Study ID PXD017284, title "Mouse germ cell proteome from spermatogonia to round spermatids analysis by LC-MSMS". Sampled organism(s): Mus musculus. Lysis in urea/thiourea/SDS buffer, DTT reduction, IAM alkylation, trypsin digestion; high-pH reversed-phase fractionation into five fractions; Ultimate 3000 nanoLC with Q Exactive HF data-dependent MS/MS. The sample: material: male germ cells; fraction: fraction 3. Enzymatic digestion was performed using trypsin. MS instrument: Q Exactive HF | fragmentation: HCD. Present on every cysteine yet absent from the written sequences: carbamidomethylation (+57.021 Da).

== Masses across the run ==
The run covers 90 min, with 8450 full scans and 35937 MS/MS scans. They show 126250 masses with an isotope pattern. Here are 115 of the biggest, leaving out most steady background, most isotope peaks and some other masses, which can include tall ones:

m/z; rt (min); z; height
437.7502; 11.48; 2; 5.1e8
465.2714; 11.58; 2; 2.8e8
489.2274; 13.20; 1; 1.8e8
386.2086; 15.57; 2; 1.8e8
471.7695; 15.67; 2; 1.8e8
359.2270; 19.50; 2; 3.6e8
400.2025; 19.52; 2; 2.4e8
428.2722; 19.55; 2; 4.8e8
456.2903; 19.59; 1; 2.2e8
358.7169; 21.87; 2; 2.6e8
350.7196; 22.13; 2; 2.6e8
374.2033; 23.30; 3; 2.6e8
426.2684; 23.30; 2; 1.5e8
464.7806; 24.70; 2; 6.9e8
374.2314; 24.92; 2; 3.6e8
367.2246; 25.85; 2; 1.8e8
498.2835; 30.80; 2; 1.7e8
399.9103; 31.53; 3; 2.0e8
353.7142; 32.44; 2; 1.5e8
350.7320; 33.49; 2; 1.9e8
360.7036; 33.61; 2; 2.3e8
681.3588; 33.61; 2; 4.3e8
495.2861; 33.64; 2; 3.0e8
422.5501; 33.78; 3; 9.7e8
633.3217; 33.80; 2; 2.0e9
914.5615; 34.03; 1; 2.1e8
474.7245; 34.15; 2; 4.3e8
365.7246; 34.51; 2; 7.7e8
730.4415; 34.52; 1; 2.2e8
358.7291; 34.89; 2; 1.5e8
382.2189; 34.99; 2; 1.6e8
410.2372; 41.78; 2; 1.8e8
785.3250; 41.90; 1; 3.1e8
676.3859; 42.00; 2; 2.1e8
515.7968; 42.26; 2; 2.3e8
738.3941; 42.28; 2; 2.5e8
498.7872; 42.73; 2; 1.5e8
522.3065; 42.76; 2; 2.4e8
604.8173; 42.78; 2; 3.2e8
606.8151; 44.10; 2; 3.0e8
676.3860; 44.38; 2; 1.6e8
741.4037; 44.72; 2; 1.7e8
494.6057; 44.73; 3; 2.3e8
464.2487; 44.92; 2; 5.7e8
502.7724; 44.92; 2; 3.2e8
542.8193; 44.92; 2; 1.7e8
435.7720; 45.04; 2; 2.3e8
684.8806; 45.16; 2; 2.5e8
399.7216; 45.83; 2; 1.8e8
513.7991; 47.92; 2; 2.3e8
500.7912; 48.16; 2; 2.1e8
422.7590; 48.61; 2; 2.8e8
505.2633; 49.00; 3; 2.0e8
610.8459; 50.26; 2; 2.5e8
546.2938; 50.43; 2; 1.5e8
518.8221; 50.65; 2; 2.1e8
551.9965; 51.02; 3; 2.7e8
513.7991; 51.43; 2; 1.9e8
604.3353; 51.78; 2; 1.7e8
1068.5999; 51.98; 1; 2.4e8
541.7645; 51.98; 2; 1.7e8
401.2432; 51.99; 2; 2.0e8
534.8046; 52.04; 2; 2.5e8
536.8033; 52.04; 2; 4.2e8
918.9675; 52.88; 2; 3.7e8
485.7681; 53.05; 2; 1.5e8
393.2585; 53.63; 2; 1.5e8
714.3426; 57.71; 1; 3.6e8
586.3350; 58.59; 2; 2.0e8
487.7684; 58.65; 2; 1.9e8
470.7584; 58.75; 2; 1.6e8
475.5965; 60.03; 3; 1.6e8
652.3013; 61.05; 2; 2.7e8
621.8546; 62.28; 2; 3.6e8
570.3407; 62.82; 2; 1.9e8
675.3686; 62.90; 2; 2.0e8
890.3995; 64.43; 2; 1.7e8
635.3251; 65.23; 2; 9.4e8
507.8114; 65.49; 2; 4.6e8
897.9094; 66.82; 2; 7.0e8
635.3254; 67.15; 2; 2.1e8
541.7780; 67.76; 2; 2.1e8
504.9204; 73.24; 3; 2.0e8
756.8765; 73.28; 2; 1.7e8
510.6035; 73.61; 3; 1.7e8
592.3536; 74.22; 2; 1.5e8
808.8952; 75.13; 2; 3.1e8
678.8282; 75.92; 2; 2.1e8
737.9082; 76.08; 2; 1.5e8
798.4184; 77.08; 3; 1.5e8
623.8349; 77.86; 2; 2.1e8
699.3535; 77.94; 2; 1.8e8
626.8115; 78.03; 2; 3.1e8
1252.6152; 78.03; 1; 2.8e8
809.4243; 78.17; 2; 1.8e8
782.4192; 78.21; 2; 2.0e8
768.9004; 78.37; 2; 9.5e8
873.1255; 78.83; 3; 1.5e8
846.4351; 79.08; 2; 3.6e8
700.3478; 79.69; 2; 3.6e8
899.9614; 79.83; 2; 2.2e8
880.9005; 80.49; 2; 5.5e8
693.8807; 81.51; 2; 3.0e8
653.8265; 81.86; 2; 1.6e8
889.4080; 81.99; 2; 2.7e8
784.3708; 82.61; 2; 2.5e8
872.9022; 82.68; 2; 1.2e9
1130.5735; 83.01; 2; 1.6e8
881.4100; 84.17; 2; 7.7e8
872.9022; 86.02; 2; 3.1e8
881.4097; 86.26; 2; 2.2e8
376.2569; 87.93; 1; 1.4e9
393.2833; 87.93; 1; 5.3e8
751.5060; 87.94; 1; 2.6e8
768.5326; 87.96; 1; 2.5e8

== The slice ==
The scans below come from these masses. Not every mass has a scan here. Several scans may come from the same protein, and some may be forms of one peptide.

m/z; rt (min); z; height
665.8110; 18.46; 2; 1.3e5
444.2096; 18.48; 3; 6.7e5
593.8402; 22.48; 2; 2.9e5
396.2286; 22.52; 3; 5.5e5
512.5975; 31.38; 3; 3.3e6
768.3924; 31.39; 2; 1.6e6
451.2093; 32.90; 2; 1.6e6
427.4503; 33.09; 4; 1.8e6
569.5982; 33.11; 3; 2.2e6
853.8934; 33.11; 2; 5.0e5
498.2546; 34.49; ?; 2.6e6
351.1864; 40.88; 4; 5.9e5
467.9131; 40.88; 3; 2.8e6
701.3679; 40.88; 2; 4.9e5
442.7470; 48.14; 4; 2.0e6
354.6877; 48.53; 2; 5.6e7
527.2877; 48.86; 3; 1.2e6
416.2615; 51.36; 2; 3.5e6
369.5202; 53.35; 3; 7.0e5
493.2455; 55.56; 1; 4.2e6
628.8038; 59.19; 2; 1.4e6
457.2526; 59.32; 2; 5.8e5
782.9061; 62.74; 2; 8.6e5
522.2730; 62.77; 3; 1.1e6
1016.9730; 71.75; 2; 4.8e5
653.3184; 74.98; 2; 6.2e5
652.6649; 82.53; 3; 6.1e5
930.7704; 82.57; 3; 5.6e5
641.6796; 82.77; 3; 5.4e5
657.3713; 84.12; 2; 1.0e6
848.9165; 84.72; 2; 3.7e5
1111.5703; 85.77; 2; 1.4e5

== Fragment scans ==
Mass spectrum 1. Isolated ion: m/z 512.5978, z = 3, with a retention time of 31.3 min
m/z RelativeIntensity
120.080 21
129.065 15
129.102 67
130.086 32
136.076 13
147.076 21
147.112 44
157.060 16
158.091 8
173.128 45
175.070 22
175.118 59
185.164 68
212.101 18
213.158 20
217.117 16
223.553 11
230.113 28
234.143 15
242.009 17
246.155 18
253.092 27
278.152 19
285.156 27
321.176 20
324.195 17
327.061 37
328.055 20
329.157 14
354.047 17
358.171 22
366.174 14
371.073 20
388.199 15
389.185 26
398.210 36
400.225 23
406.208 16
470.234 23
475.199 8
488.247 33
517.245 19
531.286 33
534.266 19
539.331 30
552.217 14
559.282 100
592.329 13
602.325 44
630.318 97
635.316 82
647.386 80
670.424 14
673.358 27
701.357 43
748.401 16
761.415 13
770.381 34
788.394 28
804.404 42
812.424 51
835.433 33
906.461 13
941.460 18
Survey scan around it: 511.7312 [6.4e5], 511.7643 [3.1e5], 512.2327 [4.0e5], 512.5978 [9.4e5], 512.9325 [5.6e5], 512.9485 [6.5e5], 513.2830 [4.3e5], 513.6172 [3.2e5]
Possible peptides:
1. RTETAAASLTQQMK: very strong, 99%
From: Centrosomal protein of 55 kDa (Cep55, Q8BT07)
Peaks accounted for:
b5 559.28
b6 630.32
y5 635.32
y1-H2O 129.10
y1 147.11
a6 602.33
b7 701.36
b8-H2O 770.38
y7 835.43
b4 488.25
a5 531.29
y1-NH3 130.09
b8 788.39
int. AAS 230.11
a7 673.36
y3-NH3 389.19
b4-H2O 470.23
int. TQQ 358.17
y4 534.27
y2 278.15
y4-NH3 517.25
int. AAS-H2O 212.10
y6 748.40
y3 406.21
y3-H2O 388.20
y8 906.46

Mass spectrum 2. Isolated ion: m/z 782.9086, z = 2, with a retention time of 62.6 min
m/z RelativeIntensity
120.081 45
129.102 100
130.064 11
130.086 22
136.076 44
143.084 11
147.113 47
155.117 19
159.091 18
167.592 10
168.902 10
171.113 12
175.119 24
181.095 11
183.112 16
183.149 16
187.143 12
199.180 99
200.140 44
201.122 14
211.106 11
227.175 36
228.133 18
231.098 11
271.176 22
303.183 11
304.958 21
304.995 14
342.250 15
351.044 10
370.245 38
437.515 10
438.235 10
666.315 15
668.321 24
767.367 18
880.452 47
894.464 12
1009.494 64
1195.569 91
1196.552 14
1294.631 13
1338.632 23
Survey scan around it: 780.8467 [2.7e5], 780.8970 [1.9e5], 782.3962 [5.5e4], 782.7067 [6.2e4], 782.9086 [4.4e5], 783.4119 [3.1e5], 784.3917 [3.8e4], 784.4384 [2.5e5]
Possible peptides:
1. KAAVWEITGAEFSR: very strong, 99%
From: DNA ligase 3 (Lig3, P97386)
Peaks accounted for:
y10 1195.57
y9 1009.49
y8 880.45
F immonium 120.08
b2 200.14
b4 370.25
y1 175.12
b3 271.18
y7 767.37
W immonium 159.09
b2-NH3 183.11
a4 342.25
y6 666.32
y11 1294.63
int. AV 171.11

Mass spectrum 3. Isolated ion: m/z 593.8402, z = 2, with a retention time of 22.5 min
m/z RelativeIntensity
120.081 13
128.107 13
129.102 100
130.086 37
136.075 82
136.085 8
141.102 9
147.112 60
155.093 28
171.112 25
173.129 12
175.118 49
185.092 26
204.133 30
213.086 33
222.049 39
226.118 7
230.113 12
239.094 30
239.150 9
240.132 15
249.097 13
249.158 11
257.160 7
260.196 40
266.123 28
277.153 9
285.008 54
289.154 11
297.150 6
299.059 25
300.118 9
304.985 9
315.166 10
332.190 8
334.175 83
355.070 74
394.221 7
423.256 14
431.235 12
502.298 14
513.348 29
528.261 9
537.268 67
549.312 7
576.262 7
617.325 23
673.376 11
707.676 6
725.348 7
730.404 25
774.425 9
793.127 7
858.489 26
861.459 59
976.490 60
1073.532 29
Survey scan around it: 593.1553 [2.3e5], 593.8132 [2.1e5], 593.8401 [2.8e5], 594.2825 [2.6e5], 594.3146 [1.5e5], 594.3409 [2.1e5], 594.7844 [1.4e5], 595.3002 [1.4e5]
Possible peptides:
1. VTQKLDGLQGK: very strong, 99%
From: Trafficking protein particle complex subunit 12 (Trappc12, Q8K2L8)
Peaks accounted for:
y1-H2O 129.10
y1 147.11
y1-NH3 130.09
y2 204.13
y8 858.49
y7 730.40
y6 617.33
y5 502.30
a2 173.13
y3-NH3 315.17
y3 332.19

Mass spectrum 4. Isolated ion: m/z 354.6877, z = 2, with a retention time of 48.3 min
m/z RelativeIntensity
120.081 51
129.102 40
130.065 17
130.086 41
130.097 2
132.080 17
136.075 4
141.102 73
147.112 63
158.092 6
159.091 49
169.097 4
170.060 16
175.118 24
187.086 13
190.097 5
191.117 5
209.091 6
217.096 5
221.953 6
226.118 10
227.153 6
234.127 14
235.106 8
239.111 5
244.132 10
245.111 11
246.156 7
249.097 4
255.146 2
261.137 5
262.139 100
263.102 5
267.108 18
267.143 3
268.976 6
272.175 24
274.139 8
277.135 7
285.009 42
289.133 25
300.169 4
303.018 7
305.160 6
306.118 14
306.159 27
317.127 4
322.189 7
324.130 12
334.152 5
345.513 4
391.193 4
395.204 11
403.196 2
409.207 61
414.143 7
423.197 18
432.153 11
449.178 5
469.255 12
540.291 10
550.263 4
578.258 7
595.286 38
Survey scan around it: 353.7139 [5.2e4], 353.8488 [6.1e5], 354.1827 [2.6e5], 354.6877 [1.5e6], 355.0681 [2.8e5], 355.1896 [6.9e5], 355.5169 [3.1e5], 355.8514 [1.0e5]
Possible peptides: no reliable match

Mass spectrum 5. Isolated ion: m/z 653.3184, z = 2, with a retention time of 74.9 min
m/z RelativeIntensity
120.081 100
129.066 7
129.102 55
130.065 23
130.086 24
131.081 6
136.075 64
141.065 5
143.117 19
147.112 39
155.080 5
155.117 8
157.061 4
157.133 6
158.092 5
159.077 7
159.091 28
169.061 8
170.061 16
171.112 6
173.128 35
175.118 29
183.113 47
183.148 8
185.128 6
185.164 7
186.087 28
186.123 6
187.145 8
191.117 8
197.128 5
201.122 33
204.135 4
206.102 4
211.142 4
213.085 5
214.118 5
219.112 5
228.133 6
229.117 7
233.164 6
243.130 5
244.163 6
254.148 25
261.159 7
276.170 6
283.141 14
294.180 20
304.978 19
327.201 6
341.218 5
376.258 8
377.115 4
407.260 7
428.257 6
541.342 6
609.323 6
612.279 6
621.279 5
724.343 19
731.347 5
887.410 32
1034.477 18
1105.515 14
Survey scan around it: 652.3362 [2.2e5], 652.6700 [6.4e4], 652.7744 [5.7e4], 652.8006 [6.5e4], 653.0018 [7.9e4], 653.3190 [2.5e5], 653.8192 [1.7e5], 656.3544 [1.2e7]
Possible peptides: none found

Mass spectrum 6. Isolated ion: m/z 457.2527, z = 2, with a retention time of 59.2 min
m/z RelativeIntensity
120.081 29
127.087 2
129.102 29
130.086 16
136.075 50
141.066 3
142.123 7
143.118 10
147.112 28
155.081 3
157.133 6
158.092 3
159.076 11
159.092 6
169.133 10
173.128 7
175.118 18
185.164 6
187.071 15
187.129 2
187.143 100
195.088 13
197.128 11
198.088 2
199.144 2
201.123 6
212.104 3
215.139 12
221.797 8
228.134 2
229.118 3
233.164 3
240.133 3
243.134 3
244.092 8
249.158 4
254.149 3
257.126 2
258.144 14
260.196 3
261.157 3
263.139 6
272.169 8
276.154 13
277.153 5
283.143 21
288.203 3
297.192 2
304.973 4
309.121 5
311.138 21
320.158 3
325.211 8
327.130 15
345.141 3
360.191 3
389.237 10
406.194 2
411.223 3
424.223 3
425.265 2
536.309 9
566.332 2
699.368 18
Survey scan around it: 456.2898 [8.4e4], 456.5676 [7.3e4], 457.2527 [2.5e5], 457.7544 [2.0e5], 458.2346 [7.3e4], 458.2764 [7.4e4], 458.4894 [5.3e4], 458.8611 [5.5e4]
Possible peptides:
1. YFLTIEK: strong, 90%
From: Fibroblast growth factor 10 (Fgf10, O35565)
Peaks accounted for:
Y immonium 136.08
F immonium 120.08
y1-H2O 129.10
y1 147.11
a2 283.14
b2 311.14
y1-NH3 130.09
y2-H2O 258.14
y2 276.15
y3 389.24
b3 424.22

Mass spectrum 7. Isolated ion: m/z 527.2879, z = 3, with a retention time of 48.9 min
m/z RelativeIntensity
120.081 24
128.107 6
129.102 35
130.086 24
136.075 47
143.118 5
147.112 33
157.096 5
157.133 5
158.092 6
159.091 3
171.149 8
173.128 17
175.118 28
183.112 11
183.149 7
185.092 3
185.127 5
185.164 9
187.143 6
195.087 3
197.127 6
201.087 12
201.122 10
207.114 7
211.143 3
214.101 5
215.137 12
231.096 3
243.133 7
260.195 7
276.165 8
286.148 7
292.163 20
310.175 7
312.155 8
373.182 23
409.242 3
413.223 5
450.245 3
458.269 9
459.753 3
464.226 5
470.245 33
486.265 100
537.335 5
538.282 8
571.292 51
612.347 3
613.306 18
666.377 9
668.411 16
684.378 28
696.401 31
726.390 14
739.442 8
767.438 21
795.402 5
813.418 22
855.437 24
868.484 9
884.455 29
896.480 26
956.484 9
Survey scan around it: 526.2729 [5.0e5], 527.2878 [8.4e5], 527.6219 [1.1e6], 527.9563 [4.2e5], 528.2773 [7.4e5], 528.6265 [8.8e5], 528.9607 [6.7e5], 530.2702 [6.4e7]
Possible peptides:
1. RSELPIAELTGHTR: very strong, 99%
From: WD repeat-containing protein 26 (Wdr26, Q8C6G8)
Peaks accounted for:
b4 486.27
y5 571.29
y4 470.25
b6 696.40
y8 884.46
y1 175.12
y6 684.38
b8 896.48
b3 373.18
y7 813.42
b7 767.44
b5 2+ 292.16
a6 668.41
int. AE 201.09
int. LT 215.14
a8 868.48
a4 458.27
a7 739.44
y2 276.17
y3 2+ 207.11
int. EL 243.13
int. LP-CO 183.15
y5 2+ 286.15
y1-NH3 158.09
int. LT-H2O 197.13
int. LT-CO 187.14
y7-H2O 795.40
int. IA 185.13
y3 413.22
int. IA-CO 157.13
int. GH 195.09
int. LP 211.14

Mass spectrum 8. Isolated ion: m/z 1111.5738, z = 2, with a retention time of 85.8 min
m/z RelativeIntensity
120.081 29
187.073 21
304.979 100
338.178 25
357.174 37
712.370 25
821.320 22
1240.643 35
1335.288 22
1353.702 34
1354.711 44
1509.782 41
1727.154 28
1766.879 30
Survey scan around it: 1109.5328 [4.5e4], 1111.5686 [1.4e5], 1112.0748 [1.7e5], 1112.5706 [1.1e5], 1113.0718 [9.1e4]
Possible peptides:
1. LGDAVEQGVIN[+0.9840]NSVLGYFIGR: weak, 45%
2. LGDAVEQGVINN[+0.9840]SVLGYFIGR: weak, 40%
From: Glycine--tRNA ligase (Gars1, Q9CZD3)
Peaks accounted for (best match):
y12 isotope 1354.71
y14 1509.78
b4 357.17
y11 1240.64
y12 1353.70
y16 1766.88
F immonium 120.08
y6 712.37

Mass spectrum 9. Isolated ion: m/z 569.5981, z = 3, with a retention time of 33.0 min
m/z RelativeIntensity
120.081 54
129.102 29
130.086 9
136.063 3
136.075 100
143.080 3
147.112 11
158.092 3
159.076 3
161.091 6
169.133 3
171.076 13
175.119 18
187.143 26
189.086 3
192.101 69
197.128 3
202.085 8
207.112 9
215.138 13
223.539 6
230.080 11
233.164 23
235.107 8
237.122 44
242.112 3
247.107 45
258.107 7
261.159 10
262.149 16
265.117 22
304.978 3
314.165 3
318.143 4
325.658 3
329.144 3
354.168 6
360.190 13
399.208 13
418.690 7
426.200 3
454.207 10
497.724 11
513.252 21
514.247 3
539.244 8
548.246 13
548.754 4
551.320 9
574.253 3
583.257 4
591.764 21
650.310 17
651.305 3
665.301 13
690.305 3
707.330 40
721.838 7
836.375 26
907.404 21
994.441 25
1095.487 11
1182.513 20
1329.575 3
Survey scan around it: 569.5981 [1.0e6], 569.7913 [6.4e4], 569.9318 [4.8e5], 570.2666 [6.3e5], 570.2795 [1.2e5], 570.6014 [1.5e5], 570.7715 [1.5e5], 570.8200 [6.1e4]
Possible peptides:
1. YTLFSTSAEGHNHSR: very strong, 99%
From: Gem-associated protein 5 (Gemin5, Q8BX17)
Peaks accounted for:
Y immonium 136.08
F immonium 120.08
b2-H2O 247.11
a2 237.12
y6 707.33
int. TL-CO 187.14
y7 836.38
y9 994.44
int. LF-CO 233.16
b2 265.12
y11 2+ 591.76
y8 907.40
y4 513.25
y11 1182.51
y1 175.12
y5 650.31
y2 262.15
int. TL 215.14
y10 2+ 548.25
y12 2+ 665.30
int. ST-H2O 171.08
b3-H2O 360.19
y3 399.21
y10 1095.49
y9 2+ 497.72
y8 2+ 454.21
int. LF 261.16
int. FS-CO 207.11
int. FS 235.11
y10-H2O 2+ 539.24
int. AEG 258.11
y7 2+ 418.69
y13 2+ 721.84
y6 2+ 354.17
int. ST-CO 161.09
y11-NH3 2+ 583.26
int. ST 189.09
int. SA 159.08
y6-NH3 690.31
y12 1329.58
y1-NH3 158.09
int. TL-H2O 197.13
y5 2+ 325.66

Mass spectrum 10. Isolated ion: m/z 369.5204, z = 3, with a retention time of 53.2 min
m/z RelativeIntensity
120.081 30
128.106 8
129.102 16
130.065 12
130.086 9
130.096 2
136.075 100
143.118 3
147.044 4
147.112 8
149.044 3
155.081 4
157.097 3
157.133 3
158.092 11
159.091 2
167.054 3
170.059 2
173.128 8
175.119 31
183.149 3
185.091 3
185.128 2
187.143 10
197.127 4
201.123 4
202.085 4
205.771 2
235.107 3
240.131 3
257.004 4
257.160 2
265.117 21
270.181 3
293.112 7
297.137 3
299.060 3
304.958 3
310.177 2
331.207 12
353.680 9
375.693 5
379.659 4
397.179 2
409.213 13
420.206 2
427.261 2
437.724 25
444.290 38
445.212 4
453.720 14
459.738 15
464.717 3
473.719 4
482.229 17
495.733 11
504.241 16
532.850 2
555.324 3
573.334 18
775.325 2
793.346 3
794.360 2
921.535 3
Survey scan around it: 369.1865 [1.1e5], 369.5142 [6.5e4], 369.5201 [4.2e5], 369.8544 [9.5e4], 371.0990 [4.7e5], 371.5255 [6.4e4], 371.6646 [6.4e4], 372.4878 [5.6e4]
Possible peptides: none found

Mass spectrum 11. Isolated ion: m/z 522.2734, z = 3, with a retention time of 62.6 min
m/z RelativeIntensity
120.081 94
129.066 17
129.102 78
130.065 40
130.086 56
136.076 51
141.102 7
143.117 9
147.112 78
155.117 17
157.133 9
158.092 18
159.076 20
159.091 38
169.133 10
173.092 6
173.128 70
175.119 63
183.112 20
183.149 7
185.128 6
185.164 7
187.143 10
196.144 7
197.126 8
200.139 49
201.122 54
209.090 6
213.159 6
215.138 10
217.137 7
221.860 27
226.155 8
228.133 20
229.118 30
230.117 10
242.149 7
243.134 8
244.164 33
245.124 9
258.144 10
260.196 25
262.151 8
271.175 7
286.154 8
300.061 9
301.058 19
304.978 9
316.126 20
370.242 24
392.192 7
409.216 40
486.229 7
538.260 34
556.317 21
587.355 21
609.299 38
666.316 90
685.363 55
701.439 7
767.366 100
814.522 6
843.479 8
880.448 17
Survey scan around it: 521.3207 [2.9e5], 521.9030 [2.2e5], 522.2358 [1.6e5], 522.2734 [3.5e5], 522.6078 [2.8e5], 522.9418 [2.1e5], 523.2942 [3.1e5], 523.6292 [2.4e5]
Same neutral mass as scan 2, at another charge and at about the same time. Shared peaks include that scan's b2, b3, b4, y1, y6, y7 and y8.
Possible peptides:
1. KAAVWEITGAEFSR: very strong, 99%
From: DNA ligase 3 (Lig3, P97386)
Peaks accounted for:
y7 767.37
F immonium 120.08
y6 666.32
y1 175.12
b6 685.36
b2 200.14
y3 409.22
W immonium 159.09
y5 609.30
y4 538.26
b4 370.24
b5 556.32
int. TG 159.08
int. WE 316.13
b2-NH3 183.11
y1-NH3 158.09
int. GA 129.07
y8 880.45
int. IT-CO 187.14
int. IT 215.14
y2-NH3 245.12
int. IT-H2O 197.13
int. VW 286.15
int. EI 243.13
y2 262.15
int. AAV 242.15
b3 271.18
y3-NH3 392.19
int. AVWE 486.23

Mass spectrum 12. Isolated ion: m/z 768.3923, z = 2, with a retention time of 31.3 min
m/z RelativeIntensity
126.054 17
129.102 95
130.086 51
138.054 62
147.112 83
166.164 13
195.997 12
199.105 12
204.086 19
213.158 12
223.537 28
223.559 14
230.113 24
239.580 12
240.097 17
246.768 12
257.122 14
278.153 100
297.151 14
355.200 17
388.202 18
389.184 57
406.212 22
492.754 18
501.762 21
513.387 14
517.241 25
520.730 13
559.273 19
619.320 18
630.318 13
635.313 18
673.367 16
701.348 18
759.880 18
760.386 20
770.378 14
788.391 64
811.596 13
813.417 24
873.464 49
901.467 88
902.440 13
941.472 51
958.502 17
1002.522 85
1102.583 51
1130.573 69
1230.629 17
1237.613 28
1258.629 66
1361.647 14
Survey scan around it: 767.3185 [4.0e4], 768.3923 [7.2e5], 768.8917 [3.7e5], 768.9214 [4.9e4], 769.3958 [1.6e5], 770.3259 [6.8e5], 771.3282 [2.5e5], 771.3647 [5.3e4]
The same neutral mass as scan 1, at another charge and at about the same time. Recurring here: scan 1's b5, b6, b7, b8, y1, y2, y3 and y5.
Possible peptides:
1. RTETAAASLTQQMK: very strong, 99%
From: Centrosomal protein of 55 kDa (Cep55, Q8BT07)
Peaks accounted for:
y2 278.15
y1-H2O 129.10
b9 901.47
b10 1002.52
y1 147.11
b11 1130.57
b12 1258.63
b8 788.39
y3-NH3 389.18
y1-NH3 130.09
a11 1102.58
y4-NH3 517.24
int. TQ 230.11
y3 406.21
b10 2+ 501.76
a8 760.39
b5 559.27
prec-NH3 2+ 759.88
y3-H2O 388.20
y5 635.31
b10-H2O 2+ 492.75
b7 701.35
b8-H2O 770.38
y13-H2O 1361.65
int. QQ 257.12
b6 630.32

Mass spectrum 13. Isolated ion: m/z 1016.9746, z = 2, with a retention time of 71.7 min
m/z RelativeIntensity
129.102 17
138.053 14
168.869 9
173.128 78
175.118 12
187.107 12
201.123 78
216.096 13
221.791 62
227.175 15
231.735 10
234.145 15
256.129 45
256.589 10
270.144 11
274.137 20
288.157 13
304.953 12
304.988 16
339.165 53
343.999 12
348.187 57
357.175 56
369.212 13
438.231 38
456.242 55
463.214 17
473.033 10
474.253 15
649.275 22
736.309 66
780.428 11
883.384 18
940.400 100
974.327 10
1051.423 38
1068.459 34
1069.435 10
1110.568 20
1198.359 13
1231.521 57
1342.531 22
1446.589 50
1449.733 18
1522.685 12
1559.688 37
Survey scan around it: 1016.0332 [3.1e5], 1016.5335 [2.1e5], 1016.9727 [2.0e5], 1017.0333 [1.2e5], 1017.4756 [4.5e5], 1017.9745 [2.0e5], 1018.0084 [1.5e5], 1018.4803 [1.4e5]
Possible peptides:
1. SLSSVLSQYQGFSGEDGGSK: very strong, 99%
From: Mitochondrial ribosome-associated GTPase 2 (Mtg2, A2AFK4)
Peaks accounted for:
y10 940.40
b2 201.12
a2 173.13
y8 736.31
y12 1231.52
y4 348.19
b4-H2O 357.18
b5-H2O 456.24
y11-NH3 1051.42
y15 1559.69
y11 1068.46
y7 649.28
y3-NH3 274.14
y9 883.38
y1-H2O 129.10
y5 463.21
b5 474.25
y2 234.15
int. SQ 216.10
b3 288.16
int. SV 187.11
b3-H2O 270.14

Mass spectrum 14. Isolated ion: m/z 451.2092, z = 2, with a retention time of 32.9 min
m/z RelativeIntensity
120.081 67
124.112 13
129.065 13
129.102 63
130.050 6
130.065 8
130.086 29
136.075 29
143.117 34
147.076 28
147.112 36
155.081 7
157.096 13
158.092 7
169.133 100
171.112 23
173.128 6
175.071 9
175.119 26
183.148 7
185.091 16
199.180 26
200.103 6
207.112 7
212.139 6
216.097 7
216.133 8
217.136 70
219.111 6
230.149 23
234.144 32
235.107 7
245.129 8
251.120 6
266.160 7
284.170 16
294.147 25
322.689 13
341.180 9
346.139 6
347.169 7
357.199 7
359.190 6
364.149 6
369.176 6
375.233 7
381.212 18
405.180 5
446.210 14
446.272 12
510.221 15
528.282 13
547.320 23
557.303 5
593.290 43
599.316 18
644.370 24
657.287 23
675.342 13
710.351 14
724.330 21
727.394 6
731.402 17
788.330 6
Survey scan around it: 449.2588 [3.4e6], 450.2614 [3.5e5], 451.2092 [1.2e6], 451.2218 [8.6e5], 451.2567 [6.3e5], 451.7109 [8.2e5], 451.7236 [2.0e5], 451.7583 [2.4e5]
Possible peptides:
1. IMFSEM[+15.9949]K: strong, 95%
From: DNA ligase 3 (Lig3, P97386) (or a close relative)
Peaks accounted for:
a2 217.14
F immonium 120.08
y1-H2O 129.10
y5-CH4SO 593.29
y1 147.11
y1-NH3 130.09
y2 294.15
y5 657.29
y2-CH4SO 230.15
y6-CH4SO 724.33
y4 510.22
b2 245.13
int. FSE-H2O 346.14
y6 788.33
y3-CH4SO 359.19
int. FSE 364.15
y3-H2O 405.18

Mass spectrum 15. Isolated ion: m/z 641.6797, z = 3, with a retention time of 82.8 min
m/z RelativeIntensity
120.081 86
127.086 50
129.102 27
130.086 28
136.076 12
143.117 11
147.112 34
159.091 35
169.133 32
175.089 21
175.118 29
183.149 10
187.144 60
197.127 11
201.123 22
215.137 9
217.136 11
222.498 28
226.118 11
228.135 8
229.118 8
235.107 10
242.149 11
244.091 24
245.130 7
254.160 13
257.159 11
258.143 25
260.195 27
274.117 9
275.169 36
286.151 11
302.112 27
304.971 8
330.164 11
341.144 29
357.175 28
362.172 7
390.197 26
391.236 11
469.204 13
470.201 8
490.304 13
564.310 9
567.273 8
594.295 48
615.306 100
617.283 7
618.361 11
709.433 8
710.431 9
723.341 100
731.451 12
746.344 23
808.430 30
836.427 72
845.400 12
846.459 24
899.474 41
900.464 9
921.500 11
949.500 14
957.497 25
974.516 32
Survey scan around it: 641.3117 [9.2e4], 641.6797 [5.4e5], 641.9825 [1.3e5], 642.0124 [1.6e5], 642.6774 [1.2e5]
Possible peptides:
1. PRPAGDELLQDIQVMLK: very strong, 99%
From: DNA replication licensing factor MCM5 (Mcm5, P49718)
Peaks accounted for:
b7 723.34
b8 836.43
b6 594.30
y1 147.11
y8 974.52
a8 808.43
int. PAGD 341.14
int. LQD 357.18
y1-NH3 130.09
y1-H2O 129.10
y2 260.20
y8-NH3 957.50
int. AGD 244.09
y7 846.46
b9 949.50
y4 490.30
b2 254.16
y6 731.45
y3 391.24
y5 618.36
int. PAG 226.12
b7 2+ 362.17

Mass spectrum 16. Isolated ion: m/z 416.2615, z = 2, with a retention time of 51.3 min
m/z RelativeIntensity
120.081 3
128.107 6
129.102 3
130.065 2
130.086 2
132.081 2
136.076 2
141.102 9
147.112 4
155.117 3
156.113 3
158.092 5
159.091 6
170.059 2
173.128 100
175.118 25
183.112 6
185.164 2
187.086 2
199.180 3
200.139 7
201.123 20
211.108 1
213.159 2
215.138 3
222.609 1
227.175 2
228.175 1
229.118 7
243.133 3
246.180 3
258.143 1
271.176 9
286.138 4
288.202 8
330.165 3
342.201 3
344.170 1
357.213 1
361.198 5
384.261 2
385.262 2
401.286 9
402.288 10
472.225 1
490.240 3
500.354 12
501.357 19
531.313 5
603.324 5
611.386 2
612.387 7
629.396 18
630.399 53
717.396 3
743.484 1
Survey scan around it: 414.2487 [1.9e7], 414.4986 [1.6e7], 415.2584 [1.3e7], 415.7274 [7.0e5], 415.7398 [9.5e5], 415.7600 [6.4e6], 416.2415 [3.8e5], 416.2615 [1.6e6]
Possible peptides: unknown

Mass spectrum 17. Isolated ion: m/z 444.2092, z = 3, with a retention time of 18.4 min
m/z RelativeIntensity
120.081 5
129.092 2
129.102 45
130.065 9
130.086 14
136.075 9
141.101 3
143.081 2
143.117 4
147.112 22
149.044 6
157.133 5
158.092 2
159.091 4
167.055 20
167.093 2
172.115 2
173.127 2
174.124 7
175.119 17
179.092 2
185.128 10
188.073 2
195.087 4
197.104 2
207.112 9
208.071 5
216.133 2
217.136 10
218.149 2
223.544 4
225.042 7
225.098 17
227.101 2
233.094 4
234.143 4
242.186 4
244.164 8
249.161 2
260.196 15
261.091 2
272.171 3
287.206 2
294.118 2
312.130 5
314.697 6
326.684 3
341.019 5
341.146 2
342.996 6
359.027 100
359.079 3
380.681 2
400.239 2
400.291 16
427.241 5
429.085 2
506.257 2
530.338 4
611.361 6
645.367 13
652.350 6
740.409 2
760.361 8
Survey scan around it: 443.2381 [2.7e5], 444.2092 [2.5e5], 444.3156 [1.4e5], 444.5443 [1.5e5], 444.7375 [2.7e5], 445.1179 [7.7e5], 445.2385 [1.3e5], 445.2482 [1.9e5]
Possible peptides:
1. SHSMKPENWSK: very strong, 99%
From: Mediator of RNA polymerase II transcription subunit 1 (Med1, Q925J9)
Peaks accounted for:
y1-H2O 129.10
y1 147.11
b2 225.10
y1-NH3 130.09
y6 760.36
b3 312.13
W immonium 159.09
y2 234.14
a2 197.10
y2-H2O 216.13
b3-H2O 294.12
y6 2+ 380.68

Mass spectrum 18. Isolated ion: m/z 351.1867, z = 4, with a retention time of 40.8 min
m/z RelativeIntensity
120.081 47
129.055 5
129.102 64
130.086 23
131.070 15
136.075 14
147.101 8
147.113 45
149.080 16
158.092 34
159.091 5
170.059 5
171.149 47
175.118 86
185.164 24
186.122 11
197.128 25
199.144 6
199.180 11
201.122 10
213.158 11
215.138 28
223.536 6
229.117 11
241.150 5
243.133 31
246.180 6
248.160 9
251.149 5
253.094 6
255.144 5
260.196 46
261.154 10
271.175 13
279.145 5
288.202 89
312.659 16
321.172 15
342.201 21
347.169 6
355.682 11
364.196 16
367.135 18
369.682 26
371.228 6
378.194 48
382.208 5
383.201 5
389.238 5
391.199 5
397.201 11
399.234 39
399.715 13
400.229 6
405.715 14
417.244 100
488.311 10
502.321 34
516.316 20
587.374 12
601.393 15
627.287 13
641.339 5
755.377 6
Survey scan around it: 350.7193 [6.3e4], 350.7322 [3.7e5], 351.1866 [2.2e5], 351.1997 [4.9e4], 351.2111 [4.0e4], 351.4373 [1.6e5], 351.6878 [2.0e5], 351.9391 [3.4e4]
Possible peptides:
1. KFLHDNMVEIR: very strong, 99%
From: DNA ligase 3 (Lig3, P97386)
Peaks accounted for:
y3 417.24
y2 288.20
y1 175.12
b6 2+ 378.19
F immonium 120.08
y3-H2O 399.23
y1-NH3 158.09
int. EI 243.13
int. EI-CO 215.14
b6-NH3 2+ 369.68
int. VEI 342.20
y4 516.32
int. HDN 367.14
b5-NH3 2+ 312.66
b5 2+ 321.17
y2-NH3 271.18
int. VE 229.12
b3-H2O 2+ 186.12
int. VE-CO 201.12
b6 755.38
int. HD 253.09
b5 641.34
b4-NH3 2+ 255.14
int. LH 251.15

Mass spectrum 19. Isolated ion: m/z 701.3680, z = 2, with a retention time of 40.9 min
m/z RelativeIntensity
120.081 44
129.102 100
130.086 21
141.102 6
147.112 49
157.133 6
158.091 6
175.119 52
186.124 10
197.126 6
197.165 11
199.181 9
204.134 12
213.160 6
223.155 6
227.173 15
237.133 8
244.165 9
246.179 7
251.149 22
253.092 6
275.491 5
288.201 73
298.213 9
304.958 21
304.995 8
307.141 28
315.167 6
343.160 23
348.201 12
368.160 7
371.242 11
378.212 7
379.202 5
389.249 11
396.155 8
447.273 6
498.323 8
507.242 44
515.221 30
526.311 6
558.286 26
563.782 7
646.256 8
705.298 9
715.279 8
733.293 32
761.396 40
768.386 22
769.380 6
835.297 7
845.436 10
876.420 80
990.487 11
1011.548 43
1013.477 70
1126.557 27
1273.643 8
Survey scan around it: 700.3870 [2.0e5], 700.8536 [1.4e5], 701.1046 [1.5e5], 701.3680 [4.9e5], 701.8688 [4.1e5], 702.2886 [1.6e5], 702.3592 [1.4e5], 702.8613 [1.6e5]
Possible peptides:
1. KFLHDNMVEIR: very strong, 99%
From: DNA ligase 3 (Lig3, P97386)
Peaks accounted for:
y7 876.42
y2 288.20
y8 1013.48
y1 175.12
y8 2+ 507.24
F immonium 120.08
y6 761.40
y9 1126.56
int. LH 251.15
b3-H2O 371.24
b3 389.25
y10 1273.64
y9 2+ 563.78
y1-NH3 158.09
b4 526.31
y5-H2O 2+ 315.17
int. HD 253.09
int. LH-CO 223.16

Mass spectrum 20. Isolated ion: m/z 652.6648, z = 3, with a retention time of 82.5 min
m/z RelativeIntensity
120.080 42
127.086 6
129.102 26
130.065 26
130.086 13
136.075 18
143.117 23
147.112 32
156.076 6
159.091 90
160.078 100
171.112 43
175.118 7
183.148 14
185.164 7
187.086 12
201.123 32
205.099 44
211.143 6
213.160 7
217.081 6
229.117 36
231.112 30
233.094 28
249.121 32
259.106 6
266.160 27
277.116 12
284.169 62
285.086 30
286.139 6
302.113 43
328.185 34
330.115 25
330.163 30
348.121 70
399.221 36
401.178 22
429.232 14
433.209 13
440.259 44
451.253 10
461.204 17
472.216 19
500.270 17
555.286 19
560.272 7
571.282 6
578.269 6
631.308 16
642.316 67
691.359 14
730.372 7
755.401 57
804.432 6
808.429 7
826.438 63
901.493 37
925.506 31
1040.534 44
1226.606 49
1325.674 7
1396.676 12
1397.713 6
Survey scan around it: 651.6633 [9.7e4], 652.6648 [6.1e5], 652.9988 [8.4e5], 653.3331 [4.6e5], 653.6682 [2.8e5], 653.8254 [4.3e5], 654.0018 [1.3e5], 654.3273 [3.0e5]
Possible peptides:
1. MTDLVAVWDVALSDGVHK: very strong, 99%
From: Fas apoptotic inhibitory molecule 1 (Faim, Q9WUD8)
Peaks accounted for:
W immonium 159.09
b3 348.12
y6 642.32
y8 826.44
y2 284.17
y7 755.40
y11 1226.61
a2 205.10
y4 440.26
y10 1040.53
int. WD 302.11
int. VA 171.11
int. DLVA 399.22
int. DL 229.12
int. DLV 328.19
int. LS 201.12
y1 147.11
y9 925.51
int. TDL 330.16
b2 233.09
y2-H2O 266.16
y1-H2O 129.10
int. VA-CO 143.12
int. VWD 401.18
y5 555.29
int. AVWD 472.22
b4 461.20
b6 631.31
int. TDLV 429.23
y1-NH3 130.09
a4 433.21
b5 560.27
y12 1325.67
b7 730.37
y8-H2O 808.43
int. LV 213.16
int. LV-CO 185.16
int. DVA 286.14
int. TD 217.08

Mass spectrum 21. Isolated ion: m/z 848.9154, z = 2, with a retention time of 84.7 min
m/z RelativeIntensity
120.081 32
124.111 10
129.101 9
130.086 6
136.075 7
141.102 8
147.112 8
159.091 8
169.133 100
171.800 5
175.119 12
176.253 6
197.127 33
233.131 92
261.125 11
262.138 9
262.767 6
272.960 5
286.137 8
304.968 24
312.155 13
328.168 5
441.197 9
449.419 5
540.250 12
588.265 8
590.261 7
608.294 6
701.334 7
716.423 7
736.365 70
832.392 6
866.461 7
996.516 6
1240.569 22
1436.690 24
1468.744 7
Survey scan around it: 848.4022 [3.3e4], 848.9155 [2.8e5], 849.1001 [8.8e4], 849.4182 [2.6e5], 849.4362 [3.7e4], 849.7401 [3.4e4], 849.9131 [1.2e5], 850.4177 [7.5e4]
Possible peptides:
1. M[+15.9949]LPVDEFLPVMFDK: very strong, 99%
From: Procollagen galactosyltransferase 1 (Colgalt1, Q8K297)
Peaks accounted for:
a2 233.13
y6 736.37
b2-CH4SO 197.13
F immonium 120.08
y12 1436.69
int. PVD 312.16
y4 540.25
b2 261.13
y1-H2O 129.10
int. PVDE 441.20
y2 262.14
int. PVDEF 588.27
y1 147.11
int. PVMFD 590.26
y1-NH3 130.09
y8 996.52
int. PVM 328.17

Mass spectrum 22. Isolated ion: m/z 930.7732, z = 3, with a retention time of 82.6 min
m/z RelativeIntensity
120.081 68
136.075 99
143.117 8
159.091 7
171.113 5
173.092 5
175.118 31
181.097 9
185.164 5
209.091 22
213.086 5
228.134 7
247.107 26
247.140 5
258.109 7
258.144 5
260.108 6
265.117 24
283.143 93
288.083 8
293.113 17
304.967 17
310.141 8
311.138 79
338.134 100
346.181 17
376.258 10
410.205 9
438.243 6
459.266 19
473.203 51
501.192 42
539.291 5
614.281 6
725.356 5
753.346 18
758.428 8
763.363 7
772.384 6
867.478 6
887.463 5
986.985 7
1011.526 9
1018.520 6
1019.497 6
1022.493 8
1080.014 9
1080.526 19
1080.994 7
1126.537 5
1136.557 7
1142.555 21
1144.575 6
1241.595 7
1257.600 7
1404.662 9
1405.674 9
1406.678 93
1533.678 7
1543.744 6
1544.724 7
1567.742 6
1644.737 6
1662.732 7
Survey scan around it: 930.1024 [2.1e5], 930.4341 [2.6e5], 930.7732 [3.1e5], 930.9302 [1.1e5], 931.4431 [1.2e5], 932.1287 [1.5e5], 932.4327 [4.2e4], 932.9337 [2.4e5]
Possible peptides:
1. YFVAFDGDLVQEFDMGSATHVLGNR with an M+2 precursor: strong, 90%
From: DNA ligase 3 (Lig3, P97386)
Peaks accounted for:
Y immonium 136.08
y13 2nd isotope 1406.68
a2 283.14
b2 311.14
F immonium 120.08
y1 175.12
y11 1142.56
y4 459.27
y3 346.18
y13 isotope 1405.67
b3 410.21
y10 1011.53
y13 1404.66
int. VA-CO 143.12
int. DGD 288.08
y12 1257.60
y20 2+ 1080.99
int. QE 258.11
int. VQ 228.13
y8 867.48
y15-NH3 1644.74
int. VA 171.11
int. AT 173.09

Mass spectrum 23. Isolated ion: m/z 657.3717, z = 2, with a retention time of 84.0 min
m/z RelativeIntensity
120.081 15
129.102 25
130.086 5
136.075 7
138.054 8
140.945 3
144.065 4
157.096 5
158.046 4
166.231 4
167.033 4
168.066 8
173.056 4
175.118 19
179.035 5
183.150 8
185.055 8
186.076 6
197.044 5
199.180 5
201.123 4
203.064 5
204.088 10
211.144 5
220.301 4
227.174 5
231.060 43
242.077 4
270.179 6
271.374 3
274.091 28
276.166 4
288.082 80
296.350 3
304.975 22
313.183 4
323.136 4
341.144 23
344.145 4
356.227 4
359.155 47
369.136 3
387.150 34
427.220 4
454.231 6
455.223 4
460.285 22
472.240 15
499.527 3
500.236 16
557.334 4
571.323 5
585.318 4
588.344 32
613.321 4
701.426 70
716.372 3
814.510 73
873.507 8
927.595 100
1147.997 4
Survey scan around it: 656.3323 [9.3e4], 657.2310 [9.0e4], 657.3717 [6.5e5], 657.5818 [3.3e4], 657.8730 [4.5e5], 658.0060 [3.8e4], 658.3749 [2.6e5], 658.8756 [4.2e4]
Possible peptides:
1. N[+0.9840]DGVLLLQALTR: very strong, 99%
From: General vesicular transport factor p115 (Uso1, Q9Z1Z0)
Peaks accounted for:
y8 927.60
b3 288.08
y7 814.51
y6 701.43
a4 359.16
b2 231.06
b4 387.15
y5 588.34
int. GV-CO 129.10
y4 460.29
y1 175.12
b5 500.24
a5 472.24
int. GVL 270.18
y5-NH3 571.32
int. GV 157.10
a2 203.06
int. LL-CO 199.18
int. LL 227.17
y2 276.17
int. DG 173.06
int. LQA 313.18
b6 613.32
a6 585.32
b4-H2O 369.14

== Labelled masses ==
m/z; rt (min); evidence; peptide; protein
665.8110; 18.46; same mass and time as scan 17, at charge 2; SHSMKPENWSK; Med1
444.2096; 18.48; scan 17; SHSMKPENWSK; Med1
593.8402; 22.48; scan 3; VTQKLDGLQGK; Trappc12
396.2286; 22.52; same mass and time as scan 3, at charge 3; VTQKLDGLQGK; Trappc12
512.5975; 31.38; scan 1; RTETAAASLTQQMK; Cep55
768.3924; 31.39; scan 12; RTETAAASLTQQMK; Cep55
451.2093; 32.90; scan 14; IMFSEM[+15.9949]K; Lig3 (or a close relative)
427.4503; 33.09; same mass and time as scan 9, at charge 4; YTLFSTSAEGHNHSR; Gemin5
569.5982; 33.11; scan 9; YTLFSTSAEGHNHSR; Gemin5
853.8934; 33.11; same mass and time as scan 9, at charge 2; YTLFSTSAEGHNHSR; Gemin5
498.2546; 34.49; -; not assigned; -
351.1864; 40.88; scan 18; KFLHDNMVEIR; Lig3
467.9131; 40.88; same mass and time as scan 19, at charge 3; KFLHDNMVEIR; Lig3
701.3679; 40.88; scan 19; KFLHDNMVEIR; Lig3
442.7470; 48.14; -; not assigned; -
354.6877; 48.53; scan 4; not assigned; -
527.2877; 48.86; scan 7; RSELPIAELTGHTR; Wdr26
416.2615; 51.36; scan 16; not assigned; -
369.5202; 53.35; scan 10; not assigned; -
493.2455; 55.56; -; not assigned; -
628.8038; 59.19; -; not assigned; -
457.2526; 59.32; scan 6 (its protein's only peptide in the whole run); YFLTIEK; Fgf10 (rests on one peptide)
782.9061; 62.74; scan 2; KAAVWEITGAEFSR; Lig3
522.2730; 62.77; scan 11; KAAVWEITGAEFSR; Lig3
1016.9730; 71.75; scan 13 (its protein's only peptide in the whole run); SLSSVLSQYQGFSGEDGGSK; Mtg2 (rests on one peptide)
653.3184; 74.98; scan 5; not assigned; -
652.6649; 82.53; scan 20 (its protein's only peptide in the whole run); MTDLVAVWDVALSDGVHK; Faim (rests on one peptide)
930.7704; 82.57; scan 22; YFVAFDGDLVQEFDMGSATHVLGNR with an M+2 precursor; Lig3
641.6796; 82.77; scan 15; PRPAGDELLQDIQVMLK; Mcm5
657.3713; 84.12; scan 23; N[+0.9840]DGVLLLQALTR; Uso1
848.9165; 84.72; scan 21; M[+15.9949]LPVDEFLPVMFDK; Colgalt1
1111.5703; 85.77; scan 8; LGDAVEQGVIN[+0.9840]NSVLGYFIGR (site uncertain); Gars1

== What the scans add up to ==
- Scans 2, 11, 14, 18, 19 and 22: 4 peptides of DNA ligase 3 (Lig3, P97386). These scans cover residues 620-630, 633-639, 783-796 and 964-988 of its 1015 residues. 1 of the peptides could also come from a close relative.